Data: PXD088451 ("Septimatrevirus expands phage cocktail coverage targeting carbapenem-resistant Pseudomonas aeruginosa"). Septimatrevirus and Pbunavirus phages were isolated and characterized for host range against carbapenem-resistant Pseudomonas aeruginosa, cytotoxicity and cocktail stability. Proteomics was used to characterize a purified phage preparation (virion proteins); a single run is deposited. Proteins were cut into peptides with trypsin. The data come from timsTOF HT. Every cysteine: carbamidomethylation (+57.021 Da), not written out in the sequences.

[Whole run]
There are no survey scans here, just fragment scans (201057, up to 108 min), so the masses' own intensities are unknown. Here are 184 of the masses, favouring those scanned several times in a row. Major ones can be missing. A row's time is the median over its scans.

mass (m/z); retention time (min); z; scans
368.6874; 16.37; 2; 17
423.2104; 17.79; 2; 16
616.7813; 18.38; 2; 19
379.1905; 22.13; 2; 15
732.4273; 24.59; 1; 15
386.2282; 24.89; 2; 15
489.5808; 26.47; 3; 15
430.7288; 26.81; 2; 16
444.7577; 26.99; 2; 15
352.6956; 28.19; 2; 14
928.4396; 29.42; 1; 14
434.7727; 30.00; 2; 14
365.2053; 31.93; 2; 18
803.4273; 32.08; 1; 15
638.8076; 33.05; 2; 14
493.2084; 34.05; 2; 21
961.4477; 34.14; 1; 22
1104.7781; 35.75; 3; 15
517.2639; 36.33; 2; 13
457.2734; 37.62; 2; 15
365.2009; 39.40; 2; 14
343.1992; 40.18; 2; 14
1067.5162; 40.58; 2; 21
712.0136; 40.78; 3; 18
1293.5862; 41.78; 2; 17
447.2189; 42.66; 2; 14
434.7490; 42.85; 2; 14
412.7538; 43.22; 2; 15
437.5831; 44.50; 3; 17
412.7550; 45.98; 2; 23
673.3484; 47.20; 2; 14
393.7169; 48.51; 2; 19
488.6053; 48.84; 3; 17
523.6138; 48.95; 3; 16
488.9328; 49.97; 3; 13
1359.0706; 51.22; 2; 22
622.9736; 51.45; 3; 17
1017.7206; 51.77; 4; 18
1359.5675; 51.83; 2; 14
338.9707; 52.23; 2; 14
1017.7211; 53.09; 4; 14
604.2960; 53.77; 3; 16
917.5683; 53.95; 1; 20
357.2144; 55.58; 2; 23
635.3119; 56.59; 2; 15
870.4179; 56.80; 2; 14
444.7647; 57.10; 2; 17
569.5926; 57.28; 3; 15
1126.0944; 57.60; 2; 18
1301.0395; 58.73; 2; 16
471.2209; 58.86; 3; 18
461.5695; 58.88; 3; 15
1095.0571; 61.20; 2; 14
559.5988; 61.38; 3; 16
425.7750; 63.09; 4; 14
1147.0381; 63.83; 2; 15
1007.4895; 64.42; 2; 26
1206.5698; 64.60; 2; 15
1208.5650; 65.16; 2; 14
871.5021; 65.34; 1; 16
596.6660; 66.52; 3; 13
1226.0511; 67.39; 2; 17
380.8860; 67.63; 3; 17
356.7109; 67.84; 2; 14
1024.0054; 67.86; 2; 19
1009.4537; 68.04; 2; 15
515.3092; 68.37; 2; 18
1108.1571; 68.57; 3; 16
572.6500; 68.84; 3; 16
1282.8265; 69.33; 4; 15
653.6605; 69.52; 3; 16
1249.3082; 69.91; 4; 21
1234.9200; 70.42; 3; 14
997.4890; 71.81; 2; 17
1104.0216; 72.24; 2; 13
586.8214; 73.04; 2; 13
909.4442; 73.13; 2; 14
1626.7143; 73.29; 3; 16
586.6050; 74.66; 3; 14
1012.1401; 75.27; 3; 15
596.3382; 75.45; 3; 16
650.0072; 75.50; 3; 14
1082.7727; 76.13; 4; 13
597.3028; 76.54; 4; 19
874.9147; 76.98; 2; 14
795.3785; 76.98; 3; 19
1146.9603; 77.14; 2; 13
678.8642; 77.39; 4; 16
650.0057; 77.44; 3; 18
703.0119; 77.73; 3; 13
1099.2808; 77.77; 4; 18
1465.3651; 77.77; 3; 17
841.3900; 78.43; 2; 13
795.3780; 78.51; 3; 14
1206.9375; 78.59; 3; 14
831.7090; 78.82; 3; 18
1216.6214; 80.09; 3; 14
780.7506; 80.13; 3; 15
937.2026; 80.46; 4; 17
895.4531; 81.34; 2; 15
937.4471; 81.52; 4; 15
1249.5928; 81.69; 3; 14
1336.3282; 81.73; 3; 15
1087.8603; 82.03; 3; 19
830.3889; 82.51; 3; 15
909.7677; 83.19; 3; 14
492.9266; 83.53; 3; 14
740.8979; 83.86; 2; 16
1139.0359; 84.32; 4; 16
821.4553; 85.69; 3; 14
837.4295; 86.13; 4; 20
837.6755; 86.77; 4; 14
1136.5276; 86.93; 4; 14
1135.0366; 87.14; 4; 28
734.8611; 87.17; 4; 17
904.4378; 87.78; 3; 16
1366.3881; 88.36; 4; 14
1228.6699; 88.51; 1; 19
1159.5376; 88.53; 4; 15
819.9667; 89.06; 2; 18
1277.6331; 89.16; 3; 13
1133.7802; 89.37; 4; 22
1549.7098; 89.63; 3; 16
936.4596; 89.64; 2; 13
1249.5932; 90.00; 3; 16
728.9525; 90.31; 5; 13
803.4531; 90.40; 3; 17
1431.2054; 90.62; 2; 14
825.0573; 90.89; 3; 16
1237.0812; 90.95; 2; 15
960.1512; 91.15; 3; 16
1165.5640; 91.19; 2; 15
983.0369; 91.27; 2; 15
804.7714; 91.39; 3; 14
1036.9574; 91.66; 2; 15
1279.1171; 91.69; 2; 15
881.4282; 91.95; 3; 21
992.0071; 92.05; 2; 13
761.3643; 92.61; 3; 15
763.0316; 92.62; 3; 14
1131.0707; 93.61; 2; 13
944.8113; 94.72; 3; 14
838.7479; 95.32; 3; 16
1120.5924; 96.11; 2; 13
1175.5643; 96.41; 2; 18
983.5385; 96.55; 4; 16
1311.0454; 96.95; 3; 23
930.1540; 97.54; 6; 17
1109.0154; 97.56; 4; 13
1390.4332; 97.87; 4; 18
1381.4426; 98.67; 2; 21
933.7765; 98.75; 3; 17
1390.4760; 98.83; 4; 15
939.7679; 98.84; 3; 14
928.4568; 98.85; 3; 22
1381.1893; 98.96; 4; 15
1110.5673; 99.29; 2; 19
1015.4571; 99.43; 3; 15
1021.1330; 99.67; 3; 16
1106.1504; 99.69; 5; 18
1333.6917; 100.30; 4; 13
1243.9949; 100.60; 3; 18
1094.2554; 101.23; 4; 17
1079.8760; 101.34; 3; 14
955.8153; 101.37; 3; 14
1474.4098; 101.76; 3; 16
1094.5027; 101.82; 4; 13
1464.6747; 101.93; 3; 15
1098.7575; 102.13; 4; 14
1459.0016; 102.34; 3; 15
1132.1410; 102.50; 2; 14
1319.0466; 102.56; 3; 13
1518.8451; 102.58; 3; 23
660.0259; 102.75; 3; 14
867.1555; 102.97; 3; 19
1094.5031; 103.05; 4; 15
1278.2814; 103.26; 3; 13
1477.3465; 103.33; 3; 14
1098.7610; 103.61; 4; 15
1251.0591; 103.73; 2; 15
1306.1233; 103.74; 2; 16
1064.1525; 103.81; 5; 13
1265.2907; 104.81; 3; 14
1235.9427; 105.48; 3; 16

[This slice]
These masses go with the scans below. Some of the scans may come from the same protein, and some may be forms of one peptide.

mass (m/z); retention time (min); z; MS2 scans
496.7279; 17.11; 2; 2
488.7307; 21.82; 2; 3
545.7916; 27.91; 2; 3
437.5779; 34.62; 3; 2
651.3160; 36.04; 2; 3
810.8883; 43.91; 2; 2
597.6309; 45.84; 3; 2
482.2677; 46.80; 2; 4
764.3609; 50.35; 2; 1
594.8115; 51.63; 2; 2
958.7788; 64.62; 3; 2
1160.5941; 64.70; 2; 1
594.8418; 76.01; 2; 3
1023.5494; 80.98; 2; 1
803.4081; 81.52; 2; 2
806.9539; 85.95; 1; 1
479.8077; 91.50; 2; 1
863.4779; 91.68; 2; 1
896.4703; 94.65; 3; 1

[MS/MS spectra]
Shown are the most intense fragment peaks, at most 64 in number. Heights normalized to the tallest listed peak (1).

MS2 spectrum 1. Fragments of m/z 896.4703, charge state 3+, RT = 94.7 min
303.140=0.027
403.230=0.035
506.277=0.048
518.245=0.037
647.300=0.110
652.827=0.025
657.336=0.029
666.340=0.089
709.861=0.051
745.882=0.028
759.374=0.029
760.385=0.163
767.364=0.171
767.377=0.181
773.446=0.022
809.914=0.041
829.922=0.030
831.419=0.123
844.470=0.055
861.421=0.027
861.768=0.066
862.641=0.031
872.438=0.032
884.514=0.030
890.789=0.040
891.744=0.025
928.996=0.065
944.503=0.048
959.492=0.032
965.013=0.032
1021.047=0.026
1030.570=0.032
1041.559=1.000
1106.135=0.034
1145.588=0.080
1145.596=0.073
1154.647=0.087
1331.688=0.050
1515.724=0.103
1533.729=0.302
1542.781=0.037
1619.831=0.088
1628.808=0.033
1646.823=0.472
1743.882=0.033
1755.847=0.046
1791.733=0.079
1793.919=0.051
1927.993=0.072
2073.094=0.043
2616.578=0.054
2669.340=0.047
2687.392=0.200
Best match: SVYRPGLASVDWSDLPLALEDVER
Probability: 90%
Identified fragments: y9 = 1041.559, b15 = 1646.823, b14 = 1533.729, b14++ = 767.364, y6 = 760.385, y7 = 831.419, y5 = 647.300, b14-H2O = 1515.724, b12++ = 666.340, y10 = 1154.647, b11 = 1145.596, b18 = 1927.993, b17++ = 928.996, b8 = 844.470, b13++ = 709.861, b12 = 1331.688, b4 = 506.277, y8 = 944.503, precursor-NH3+++ = 890.789, y13 = 1542.781, y3 = 403.230, b16 = 1743.882, b15-H2O = 1628.808, b10 = 1030.570, b16++ = 872.438, b12-H2O++ = 657.336, b19++ = 1021.047, b7 = 773.446

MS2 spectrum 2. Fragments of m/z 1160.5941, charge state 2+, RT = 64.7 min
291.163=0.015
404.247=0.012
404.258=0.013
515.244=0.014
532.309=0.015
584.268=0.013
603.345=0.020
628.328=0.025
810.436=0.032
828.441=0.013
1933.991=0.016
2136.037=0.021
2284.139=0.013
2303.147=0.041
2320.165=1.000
Best match: LASDAGLSLSSASLDNSQAGAISGK
Probability: 90%
Identified fragments: precursor = 2320.165, b9-H2O = 810.436, b7 = 628.328, y23 = 2136.037, y7 = 603.345, y21 = 1933.991, y3 = 291.163, y6 = 532.309, b6 = 515.244, b9 = 828.441, y4 = 404.247

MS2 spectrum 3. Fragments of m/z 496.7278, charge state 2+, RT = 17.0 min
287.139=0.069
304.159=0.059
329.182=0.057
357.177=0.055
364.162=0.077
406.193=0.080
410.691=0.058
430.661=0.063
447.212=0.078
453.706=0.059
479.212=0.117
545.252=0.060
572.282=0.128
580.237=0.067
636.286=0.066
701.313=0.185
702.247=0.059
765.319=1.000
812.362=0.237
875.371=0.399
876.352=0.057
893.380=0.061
Best match: VQEGM[Oxidation]QER
Probability: 95%
Identified fragments: y6 = 765.319, y7-H2O = 875.371, y5-CH4SO = 572.282, y2-NH3 = 287.139, y5 = 636.286, y7 = 893.380, y2 = 304.159, a3 = 329.182, y7-NH3 = 876.352, b3 = 357.177

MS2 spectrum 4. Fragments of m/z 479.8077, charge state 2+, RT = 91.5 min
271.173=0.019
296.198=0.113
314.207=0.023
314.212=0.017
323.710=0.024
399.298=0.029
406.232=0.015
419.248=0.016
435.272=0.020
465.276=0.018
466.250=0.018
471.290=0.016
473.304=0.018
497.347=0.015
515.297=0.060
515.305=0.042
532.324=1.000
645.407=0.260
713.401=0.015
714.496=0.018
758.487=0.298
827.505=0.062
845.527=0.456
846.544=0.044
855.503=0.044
Best match: ISLLPFLR
Probability: 95%
Identified fragments: y4 = 532.324, y7 = 845.527, y6 = 758.487, y5 = 645.407, b3-H2O = 296.198, y7-H2O = 827.505, y4-NH3 = 515.297, b3 = 314.207, y3 = 435.272, y2-NH3 = 271.173, precursor-NH3++ = 471.290

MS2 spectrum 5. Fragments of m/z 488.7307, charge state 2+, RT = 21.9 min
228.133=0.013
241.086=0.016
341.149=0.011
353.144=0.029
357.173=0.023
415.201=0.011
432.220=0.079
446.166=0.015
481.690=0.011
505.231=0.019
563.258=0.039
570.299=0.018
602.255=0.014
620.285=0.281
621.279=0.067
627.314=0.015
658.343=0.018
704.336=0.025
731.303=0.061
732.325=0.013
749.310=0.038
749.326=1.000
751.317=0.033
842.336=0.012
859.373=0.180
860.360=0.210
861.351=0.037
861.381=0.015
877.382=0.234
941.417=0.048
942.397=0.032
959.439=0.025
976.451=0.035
Against scan 3, this peptide measures about 15.99 Da lighter. Recurring here: that scan's b3. Shifted by that mass: scan 3's y5 to 620.285, y6 to 749.326, y7 to 877.382.
Best match: VQEGMQER
Probability: 99%
Identified fragments: y6 = 749.326, y5 = 620.285, y7 = 877.382, y7-NH3 = 860.360, y7-H2O = 859.373, y3 = 432.220, y6-H2O = 731.303, y4 = 563.258, precursor = 976.451, b3 = 357.173, b2 = 228.133, y3-NH3 = 415.201

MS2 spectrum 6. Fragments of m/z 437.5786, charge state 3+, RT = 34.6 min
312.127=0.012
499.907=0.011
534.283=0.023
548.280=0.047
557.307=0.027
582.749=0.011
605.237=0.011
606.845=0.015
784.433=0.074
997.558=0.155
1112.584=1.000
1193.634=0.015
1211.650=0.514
Best match: VVDGRPGPSLGTR
Probability: 90%
Identified fragments: y11 = 1112.584, y12 = 1211.650, y10 = 997.558, y8 = 784.433, y11-NH3++ = 548.280, y12-H2O = 1193.634

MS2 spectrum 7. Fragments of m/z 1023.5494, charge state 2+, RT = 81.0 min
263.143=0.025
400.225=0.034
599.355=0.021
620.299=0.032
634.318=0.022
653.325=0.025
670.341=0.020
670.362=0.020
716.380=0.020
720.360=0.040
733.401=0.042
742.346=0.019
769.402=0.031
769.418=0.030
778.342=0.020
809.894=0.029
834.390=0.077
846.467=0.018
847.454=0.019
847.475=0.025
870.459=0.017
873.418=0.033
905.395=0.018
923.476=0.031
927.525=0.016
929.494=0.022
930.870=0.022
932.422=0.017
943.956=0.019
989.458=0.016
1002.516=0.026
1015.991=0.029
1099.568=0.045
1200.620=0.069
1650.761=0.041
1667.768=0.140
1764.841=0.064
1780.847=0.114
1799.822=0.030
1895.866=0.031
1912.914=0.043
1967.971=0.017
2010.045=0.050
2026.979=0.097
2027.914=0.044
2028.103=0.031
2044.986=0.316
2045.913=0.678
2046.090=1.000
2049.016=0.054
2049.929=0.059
Best match: IGFGSTAVITGDVTQVDLPR
Probability: 90%
Identified fragments: precursor = 2046.090, y11 = 1200.620, y10 = 1099.568, b8 = 733.401, b10-H2O = 929.494, b7 = 634.318, y5 = 599.355, b9 = 846.467, y8 = 927.525

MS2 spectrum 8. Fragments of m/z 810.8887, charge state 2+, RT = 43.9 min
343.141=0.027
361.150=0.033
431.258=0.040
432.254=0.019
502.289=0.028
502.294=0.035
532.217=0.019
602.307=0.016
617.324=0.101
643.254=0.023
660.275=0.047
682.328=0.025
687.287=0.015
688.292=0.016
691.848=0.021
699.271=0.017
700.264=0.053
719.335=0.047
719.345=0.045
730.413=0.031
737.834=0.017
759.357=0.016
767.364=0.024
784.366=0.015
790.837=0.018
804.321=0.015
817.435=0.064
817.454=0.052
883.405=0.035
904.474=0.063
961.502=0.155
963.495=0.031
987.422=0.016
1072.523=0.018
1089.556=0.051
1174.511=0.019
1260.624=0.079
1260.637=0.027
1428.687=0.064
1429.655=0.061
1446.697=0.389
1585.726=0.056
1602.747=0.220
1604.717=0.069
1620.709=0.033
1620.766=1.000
Best match: SSWGNQGSSIDAGQVK
Probability: 99%
Identified fragments: precursor = 1620.766, y14 = 1446.697, y10 = 961.502, y6 = 617.324, y13 = 1260.624, y8 = 817.435, y14-H2O = 1428.687, y9 = 904.474, y14-NH3 = 1429.655, b7-NH3 = 700.264, y11 = 1089.556, b6 = 660.275, y4 = 431.258, y5 = 502.294, b3 = 361.150, y7 = 730.413, b3-H2O = 343.141, y15++ = 767.364, b6-NH3 = 643.254, b5 = 532.217, y11-NH3 = 1072.523, b7-H2O = 699.271, y12++ = 602.307, b10-NH3 = 987.422, b8 = 804.321

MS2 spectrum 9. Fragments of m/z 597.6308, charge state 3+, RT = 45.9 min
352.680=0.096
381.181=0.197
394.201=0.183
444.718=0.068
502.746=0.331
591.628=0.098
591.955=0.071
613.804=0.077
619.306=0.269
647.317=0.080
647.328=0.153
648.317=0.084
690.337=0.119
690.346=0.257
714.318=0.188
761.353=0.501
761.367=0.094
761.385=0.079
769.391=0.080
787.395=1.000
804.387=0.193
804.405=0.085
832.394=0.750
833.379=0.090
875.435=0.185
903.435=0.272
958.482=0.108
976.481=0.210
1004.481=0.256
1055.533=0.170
Best match: RFDIDGGAATPAASDAAGK
Probability: 90%
Identified fragments: y9 = 787.395, b8 = 832.394, b7 = 761.353, b10++ = 502.746, b9 = 903.435, y7 = 619.306, y8 = 690.346, b10 = 1004.481, a10 = 976.481, b7++ = 381.181, a9 = 875.435, y9++ = 394.201, precursor-H2O+++ = 591.628, a8 = 804.405, b5 = 647.317, y9-H2O = 769.391, b13-NH3++ = 613.804, precursor-NH3+++ = 591.955, y10++ = 444.718

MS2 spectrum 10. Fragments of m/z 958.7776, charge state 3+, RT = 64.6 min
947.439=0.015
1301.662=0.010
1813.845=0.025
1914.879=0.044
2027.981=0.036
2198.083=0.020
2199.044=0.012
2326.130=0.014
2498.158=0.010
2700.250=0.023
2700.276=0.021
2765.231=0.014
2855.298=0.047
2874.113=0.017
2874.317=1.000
Best match: SSSN[Deamidated]GDQGLITGYYEPVYHGSLSQGEK
Probability: 80%
Identified fragments: precursor = 2874.317, y17 = 1914.879, y18 = 2027.981, y16 = 1813.845, y25 = 2700.250, y20 = 2198.083, y21 = 2326.130, y12 = 1301.662, y23 = 2498.158

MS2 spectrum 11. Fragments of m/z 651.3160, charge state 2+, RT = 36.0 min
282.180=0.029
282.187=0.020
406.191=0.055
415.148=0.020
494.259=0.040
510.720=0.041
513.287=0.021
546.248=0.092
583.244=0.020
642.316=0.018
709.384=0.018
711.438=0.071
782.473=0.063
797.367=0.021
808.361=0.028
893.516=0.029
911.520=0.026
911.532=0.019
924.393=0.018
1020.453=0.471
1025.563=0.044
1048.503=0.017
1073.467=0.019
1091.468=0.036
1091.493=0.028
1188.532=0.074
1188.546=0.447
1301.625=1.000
Best match: IPAPDSDTVDSGK
Probability: 99%
Identified fragments: precursor = 1301.625, y10 = 1020.453, y11++ = 546.248, y12 = 1188.532, y4 = 406.191, y10++ = 510.720, b5 = 494.259, b3 = 282.180, y11 = 1091.493, y8 = 808.361, b8 = 797.367, y11-H2O = 1073.467, precursor-H2O++ = 642.316

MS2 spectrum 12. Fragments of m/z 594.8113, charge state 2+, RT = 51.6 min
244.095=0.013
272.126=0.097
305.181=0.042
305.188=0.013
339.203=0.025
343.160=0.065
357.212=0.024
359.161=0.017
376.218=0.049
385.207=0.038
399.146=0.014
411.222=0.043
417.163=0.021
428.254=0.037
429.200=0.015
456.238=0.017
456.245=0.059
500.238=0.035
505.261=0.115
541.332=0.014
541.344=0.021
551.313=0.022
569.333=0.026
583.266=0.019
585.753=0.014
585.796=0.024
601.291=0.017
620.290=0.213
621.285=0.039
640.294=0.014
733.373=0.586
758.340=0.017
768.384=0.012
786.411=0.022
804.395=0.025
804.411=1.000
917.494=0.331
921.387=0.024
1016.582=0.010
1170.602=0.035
Best match: GDVIALDEATGK
Probability: 99%
Identified fragments: y8 = 804.411, y7 = 733.373, y9 = 917.494, y6 = 620.290, y5 = 505.261, b3 = 272.126, b5 = 456.245, y4 = 376.218, y3 = 305.181, b4 = 385.207, b6 = 569.333, a4 = 357.212, precursor-H2O++ = 585.796, b6-H2O = 551.313, y8-H2O = 786.411, int(DEAT) = 417.163, int(ALDE) = 429.200, a6 = 541.332

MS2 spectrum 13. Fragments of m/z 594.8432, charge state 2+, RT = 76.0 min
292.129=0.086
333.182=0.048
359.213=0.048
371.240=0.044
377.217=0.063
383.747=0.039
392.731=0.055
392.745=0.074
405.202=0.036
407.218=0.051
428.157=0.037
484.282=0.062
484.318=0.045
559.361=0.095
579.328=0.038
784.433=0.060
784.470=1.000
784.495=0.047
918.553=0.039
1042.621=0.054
Best match: FSGLPQLLSAR
Probability: 90%
Identified fragments: y7 = 784.470, y5 = 559.361, b3 = 292.129, y7++ = 392.731, y3 = 333.182

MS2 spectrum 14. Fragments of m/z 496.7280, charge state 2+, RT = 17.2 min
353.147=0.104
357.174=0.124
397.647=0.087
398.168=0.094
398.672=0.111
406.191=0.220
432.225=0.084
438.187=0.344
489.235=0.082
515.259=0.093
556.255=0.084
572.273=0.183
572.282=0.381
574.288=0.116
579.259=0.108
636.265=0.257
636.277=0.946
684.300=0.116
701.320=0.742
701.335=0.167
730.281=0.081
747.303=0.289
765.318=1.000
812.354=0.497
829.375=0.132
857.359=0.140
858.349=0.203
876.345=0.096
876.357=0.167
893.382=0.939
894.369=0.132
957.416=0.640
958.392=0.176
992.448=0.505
Same precursor as scan 3 and at about the same time. Shared peaks include scan 3's b3, y5, y6 and y7.
Best match: VQEGM[Oxidation]QER
Probability: 99%
Identified fragments: y6 = 765.318, y5 = 636.277, y7 = 893.382, y6-CH4SO = 701.320, precursor = 992.448, y5-CH4SO = 572.282, y7-H2O++ = 438.187, y6-H2O = 747.303, y7-NH3 = 876.357, b3 = 357.174, y4 = 579.259, y4-CH4SO = 515.259, y3 = 432.225

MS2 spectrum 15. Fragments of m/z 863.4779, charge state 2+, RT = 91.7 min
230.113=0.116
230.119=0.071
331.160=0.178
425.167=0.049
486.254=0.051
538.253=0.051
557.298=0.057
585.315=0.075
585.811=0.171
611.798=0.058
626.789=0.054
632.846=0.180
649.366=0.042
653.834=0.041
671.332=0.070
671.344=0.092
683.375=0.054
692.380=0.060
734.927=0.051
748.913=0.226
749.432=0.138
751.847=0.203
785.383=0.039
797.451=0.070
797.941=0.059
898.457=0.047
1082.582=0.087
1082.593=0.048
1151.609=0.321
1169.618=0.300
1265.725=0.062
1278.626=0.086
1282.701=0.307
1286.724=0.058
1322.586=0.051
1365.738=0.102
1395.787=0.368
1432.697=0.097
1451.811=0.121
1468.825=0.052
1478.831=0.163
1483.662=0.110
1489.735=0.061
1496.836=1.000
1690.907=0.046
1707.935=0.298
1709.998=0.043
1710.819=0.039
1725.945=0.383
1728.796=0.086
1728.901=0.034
Best match: VLRDDIGEALSLLTPN
Probability: 90%
Identified fragments: b14 = 1496.836, precursor = 1725.945, b13 = 1395.787, b11-H2O = 1151.609, b12 = 1282.701, b11 = 1169.618, b14++ = 748.913, b12-H2O++ = 632.846, y3 = 331.160, b14-H2O = 1478.831, y2 = 230.113, b10 = 1082.582, b11++ = 585.315, b15++ = 797.451, b8 = 898.457

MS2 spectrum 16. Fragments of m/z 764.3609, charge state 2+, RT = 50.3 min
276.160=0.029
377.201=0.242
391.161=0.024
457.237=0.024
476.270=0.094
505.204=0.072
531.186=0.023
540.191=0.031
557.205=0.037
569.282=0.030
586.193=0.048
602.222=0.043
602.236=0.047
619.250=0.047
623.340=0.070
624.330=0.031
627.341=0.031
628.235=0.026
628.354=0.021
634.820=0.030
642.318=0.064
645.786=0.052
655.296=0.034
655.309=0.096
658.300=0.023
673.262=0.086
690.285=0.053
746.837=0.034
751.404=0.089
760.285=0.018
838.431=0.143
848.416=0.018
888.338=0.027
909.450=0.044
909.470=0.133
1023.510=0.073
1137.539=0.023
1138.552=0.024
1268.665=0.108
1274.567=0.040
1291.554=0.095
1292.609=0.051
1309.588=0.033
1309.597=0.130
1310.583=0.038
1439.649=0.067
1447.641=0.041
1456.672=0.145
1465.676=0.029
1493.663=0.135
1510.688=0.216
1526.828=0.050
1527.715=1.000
Best match: AFGDNNASQFVTEK
Probability: 99%
Identified fragments: precursor = 1527.715, y3 = 377.201, y13 = 1456.672, y7 = 838.431, y8 = 909.470, y12 = 1309.597, y12++ = 655.309, y4 = 476.270, y6 = 751.404, b7-NH3 = 673.262, y9 = 1023.510, b5 = 505.204, y5 = 623.340, y13-NH3 = 1439.649, b7 = 690.285, b6 = 619.250, b6-NH3 = 602.222, y10++ = 569.282, y2 = 276.160, b9-NH3 = 888.338, b4 = 391.161, y10 M+1 = 1138.552, y10 = 1137.539, b8-NH3 = 760.285

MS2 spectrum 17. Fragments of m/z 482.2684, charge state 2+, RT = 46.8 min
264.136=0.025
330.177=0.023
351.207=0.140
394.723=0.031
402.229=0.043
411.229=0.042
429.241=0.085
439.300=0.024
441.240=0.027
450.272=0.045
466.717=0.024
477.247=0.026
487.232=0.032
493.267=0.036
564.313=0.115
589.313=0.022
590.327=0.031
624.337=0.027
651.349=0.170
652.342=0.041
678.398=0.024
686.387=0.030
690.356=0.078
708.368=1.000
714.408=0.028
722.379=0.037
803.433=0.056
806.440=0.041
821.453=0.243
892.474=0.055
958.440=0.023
Best match: AAIGSGGVFGK
Probability: 99%
Identified fragments: y8 = 708.368, y9 = 821.453, y7 = 651.349, y3 = 351.207, y6 = 564.313, y8-H2O = 690.356, y9-H2O = 803.433, y10 = 892.474, y4 = 450.272, y9-H2O++ = 402.229, y9++ = 411.229

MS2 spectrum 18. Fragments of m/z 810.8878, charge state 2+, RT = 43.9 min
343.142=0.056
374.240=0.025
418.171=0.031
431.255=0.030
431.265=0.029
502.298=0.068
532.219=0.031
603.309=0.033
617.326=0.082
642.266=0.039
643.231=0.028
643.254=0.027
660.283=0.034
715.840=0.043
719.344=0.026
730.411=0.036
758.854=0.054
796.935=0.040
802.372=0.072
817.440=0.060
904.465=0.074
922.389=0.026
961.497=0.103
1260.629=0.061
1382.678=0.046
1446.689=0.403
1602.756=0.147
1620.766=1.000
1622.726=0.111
Same precursor as scan 8 and at about the same time. Shared peaks include scan 8's y5, y6, y7, y8, y9, y10, y13 and y14.
Best match: SSWGNQGSSIDAGQVK
Probability: 99%
Identified fragments: precursor = 1620.766, y14 = 1446.689, y10 = 961.497, y6 = 617.326, y9 = 904.465, precursor-NH3++ = 802.372, y5 = 502.298, y13 = 1260.629, y8 = 817.440, b3-H2O = 343.142, y15-NH3++ = 758.854, b6-H2O = 642.266, y7 = 730.411, b6 = 660.283, b4 = 418.171, b5 = 532.219, y4 = 431.265, b6-NH3 = 643.254, y3 = 374.240

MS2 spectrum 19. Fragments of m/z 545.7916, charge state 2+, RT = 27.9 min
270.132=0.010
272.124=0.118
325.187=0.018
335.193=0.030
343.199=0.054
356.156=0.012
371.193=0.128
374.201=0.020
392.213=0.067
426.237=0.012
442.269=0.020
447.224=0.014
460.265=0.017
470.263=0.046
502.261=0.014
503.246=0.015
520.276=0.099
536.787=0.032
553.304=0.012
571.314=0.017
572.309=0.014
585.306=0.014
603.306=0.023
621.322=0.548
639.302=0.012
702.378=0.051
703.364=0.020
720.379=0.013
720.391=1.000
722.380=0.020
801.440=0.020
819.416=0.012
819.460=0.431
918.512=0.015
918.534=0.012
Best match: GDVVVTQGSTK
Probability: 99%
Identified fragments: y7 = 720.391, y6 = 621.322, y8 = 819.460, b4 = 371.193, b3 = 272.124, y5 = 520.276, y4 = 392.213, a4 = 343.199, y7-H2O = 702.378, b5 = 470.263, precursor-H2O++ = 536.787, y3 = 335.193, y6-H2O = 603.306, y8-H2O = 801.440, a5 = 442.269, y4-H2O = 374.201, y7-NH3 = 703.364, b6 = 571.314, y5-NH3 = 503.246, y5-H2O = 502.261, y9 = 918.534, b6-H2O = 553.304

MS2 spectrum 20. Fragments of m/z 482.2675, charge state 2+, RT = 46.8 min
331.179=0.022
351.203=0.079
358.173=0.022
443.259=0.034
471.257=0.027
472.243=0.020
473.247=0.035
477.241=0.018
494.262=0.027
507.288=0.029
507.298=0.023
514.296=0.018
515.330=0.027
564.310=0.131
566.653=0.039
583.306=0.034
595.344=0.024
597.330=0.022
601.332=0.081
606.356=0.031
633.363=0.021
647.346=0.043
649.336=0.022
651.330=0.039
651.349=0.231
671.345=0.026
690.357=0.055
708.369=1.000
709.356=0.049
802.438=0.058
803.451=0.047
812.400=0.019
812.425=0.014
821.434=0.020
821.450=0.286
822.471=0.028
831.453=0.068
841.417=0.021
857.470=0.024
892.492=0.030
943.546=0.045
Same precursor as scan 17 and at about the same time. The peaks in common include that scan's y3, y6, y7, y8, y9 and y10.
Best match: AAIGSGGVFGK
Probability: 99%
Identified fragments: y8 = 708.369, y9 = 821.450, y7 = 651.349, y6 = 564.310, y3 = 351.203, y8-H2O = 690.357, y9-H2O = 803.451, y10 = 892.492, y5 = 507.288

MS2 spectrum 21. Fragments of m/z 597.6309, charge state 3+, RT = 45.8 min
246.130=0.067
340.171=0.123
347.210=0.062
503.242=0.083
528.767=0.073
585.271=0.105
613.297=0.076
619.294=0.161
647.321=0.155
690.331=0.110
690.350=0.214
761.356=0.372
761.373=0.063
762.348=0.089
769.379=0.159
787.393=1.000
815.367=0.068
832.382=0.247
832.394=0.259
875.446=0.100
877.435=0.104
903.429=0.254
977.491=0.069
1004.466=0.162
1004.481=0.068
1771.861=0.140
The same precursor as scan 9 and at about the same time. Recurring here: scan 9's b5, b7, b8, b9, b10, y7, y8 and y9.
Best match: RFDIDGGAATPAASDAAGK
Probability: 90%
Identified fragments: y9 = 787.393, b7 = 761.356, b8 = 832.394, b9 = 903.429, y8 = 690.350, y7 = 619.294, y9-H2O = 769.379, b5 = 647.321, b13-H2O++ = 613.297, b8-NH3 = 815.367, b10 = 1004.481

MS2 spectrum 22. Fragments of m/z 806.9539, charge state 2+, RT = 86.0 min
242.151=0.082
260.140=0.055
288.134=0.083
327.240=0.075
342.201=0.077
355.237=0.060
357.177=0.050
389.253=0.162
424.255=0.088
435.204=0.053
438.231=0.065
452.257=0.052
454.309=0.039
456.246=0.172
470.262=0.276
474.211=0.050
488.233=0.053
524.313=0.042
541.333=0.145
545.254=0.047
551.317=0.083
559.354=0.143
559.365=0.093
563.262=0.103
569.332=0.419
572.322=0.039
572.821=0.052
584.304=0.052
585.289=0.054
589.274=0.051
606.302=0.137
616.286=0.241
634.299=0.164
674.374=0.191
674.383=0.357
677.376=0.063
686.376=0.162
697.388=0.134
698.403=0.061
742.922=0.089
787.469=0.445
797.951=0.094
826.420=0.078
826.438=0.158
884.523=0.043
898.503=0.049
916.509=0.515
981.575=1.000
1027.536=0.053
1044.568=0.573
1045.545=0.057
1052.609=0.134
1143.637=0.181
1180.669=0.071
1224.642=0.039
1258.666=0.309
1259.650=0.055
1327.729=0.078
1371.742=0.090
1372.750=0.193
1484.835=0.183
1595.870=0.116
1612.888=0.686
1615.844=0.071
Best match: GALLDVQEIDGLTLR
Probability: 50%
Alternative assignments: GALIDVQEIDGLTLR (confidence 50%)
Identified fragments (first sequence): precursor = 1612.888, y9 = 1044.568, y8 = 916.509, y7 = 787.469, b6 = 569.332, y6 = 674.383, y11 = 1258.666, b5 = 470.262, y13 = 1484.835, y10 = 1143.637, int(LDVQ) = 456.246, y12++ = 686.376, y3 = 389.253, b8 = 826.438, a6 = 541.333, y5 = 559.354, b7 = 697.388, precursor-H2O++ = 797.951, y12 = 1371.742, y13++ = 742.922, b6-H2O = 551.317, b3 = 242.151, int(LLD) = 342.201, a4 = 327.240, y12-H2O++ = 677.376, b4 = 355.237, y9-NH3 = 1027.536, b5-H2O = 452.257, y10++ M+1 = 572.821, int(VQE) = 357.177, y8-H2O = 898.503, y10++ = 572.322, b12 = 1224.642
Apparently also in the isolation window: TWFGAAPPDLTLVAR, charge 2, m/z 807.94; its peaks: b2 = 288.134, b3 = 435.204, b5 = 563.262, b6 = 634.299, y8 = 884.523, y9 = 981.575, y10 = 1052.609, y12 = 1180.669

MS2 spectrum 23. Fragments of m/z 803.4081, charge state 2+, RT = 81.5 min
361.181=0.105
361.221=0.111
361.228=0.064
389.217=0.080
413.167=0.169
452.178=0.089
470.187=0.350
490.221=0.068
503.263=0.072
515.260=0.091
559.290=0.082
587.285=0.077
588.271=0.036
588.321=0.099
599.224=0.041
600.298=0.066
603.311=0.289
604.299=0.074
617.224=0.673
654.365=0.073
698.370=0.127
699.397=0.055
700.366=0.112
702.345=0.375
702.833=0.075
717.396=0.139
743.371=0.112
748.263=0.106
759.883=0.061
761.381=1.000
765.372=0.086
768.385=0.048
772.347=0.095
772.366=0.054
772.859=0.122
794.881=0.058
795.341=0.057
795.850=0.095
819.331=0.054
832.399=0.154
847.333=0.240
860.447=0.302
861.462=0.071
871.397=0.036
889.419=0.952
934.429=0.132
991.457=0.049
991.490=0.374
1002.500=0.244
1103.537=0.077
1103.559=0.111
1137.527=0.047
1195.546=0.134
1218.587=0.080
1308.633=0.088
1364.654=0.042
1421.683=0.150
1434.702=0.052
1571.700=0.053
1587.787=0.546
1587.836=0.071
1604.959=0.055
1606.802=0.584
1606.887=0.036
Best match: ALGFNTIGEDLNWR
Probability: 99%
Identified fragments: y7 = 889.419, y12-H2O++ = 702.345, y8 = 1002.500, y6 = 832.399, y12 = 1421.683, b7 = 717.396, b7-NH3 = 700.366, a4 = 361.221, y4 = 588.321, b4 = 389.217, y9 = 1103.537, b6-NH3 = 587.285, y12-NH3++ = 702.833, b6 = 604.299, b5 = 503.263, y10-H2O++ = 600.298, precursor-NH3++ = 794.881, y11 = 1364.654, y7-H2O = 871.397

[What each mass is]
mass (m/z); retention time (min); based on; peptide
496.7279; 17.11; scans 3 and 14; VQEGM[Oxidation]QER
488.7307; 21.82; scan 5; VQEGMQER
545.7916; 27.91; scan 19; GDVVVTQGSTK
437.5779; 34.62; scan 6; VVDGRPGPSLGTR
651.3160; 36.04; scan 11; IPAPDSDTVDSGK
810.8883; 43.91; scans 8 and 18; SSWGNQGSSIDAGQVK
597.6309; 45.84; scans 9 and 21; RFDIDGGAATPAASDAAGK
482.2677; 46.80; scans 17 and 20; AAIGSGGVFGK
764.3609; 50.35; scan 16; AFGDNNASQFVTEK
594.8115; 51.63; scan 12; GDVIALDEATGK
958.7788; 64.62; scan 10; SSSN[Deamidated]GDQGLITGYYEPVYHGSLSQGEK (uncertain)
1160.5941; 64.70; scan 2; LASDAGLSLSSASLDNSQAGAISGK
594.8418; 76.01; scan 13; FSGLPQLLSAR
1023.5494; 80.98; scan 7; IGFGSTAVITGDVTQVDLPR
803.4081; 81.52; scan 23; ALGFNTIGEDLNWR
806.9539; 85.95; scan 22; GALLDVQEIDGLTLR (I or L uncertain)
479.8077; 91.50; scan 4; ISLLPFLR
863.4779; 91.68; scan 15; VLRDDIGEALSLLTPN
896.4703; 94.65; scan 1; SVYRPGLASVDWSDLPLALEDVER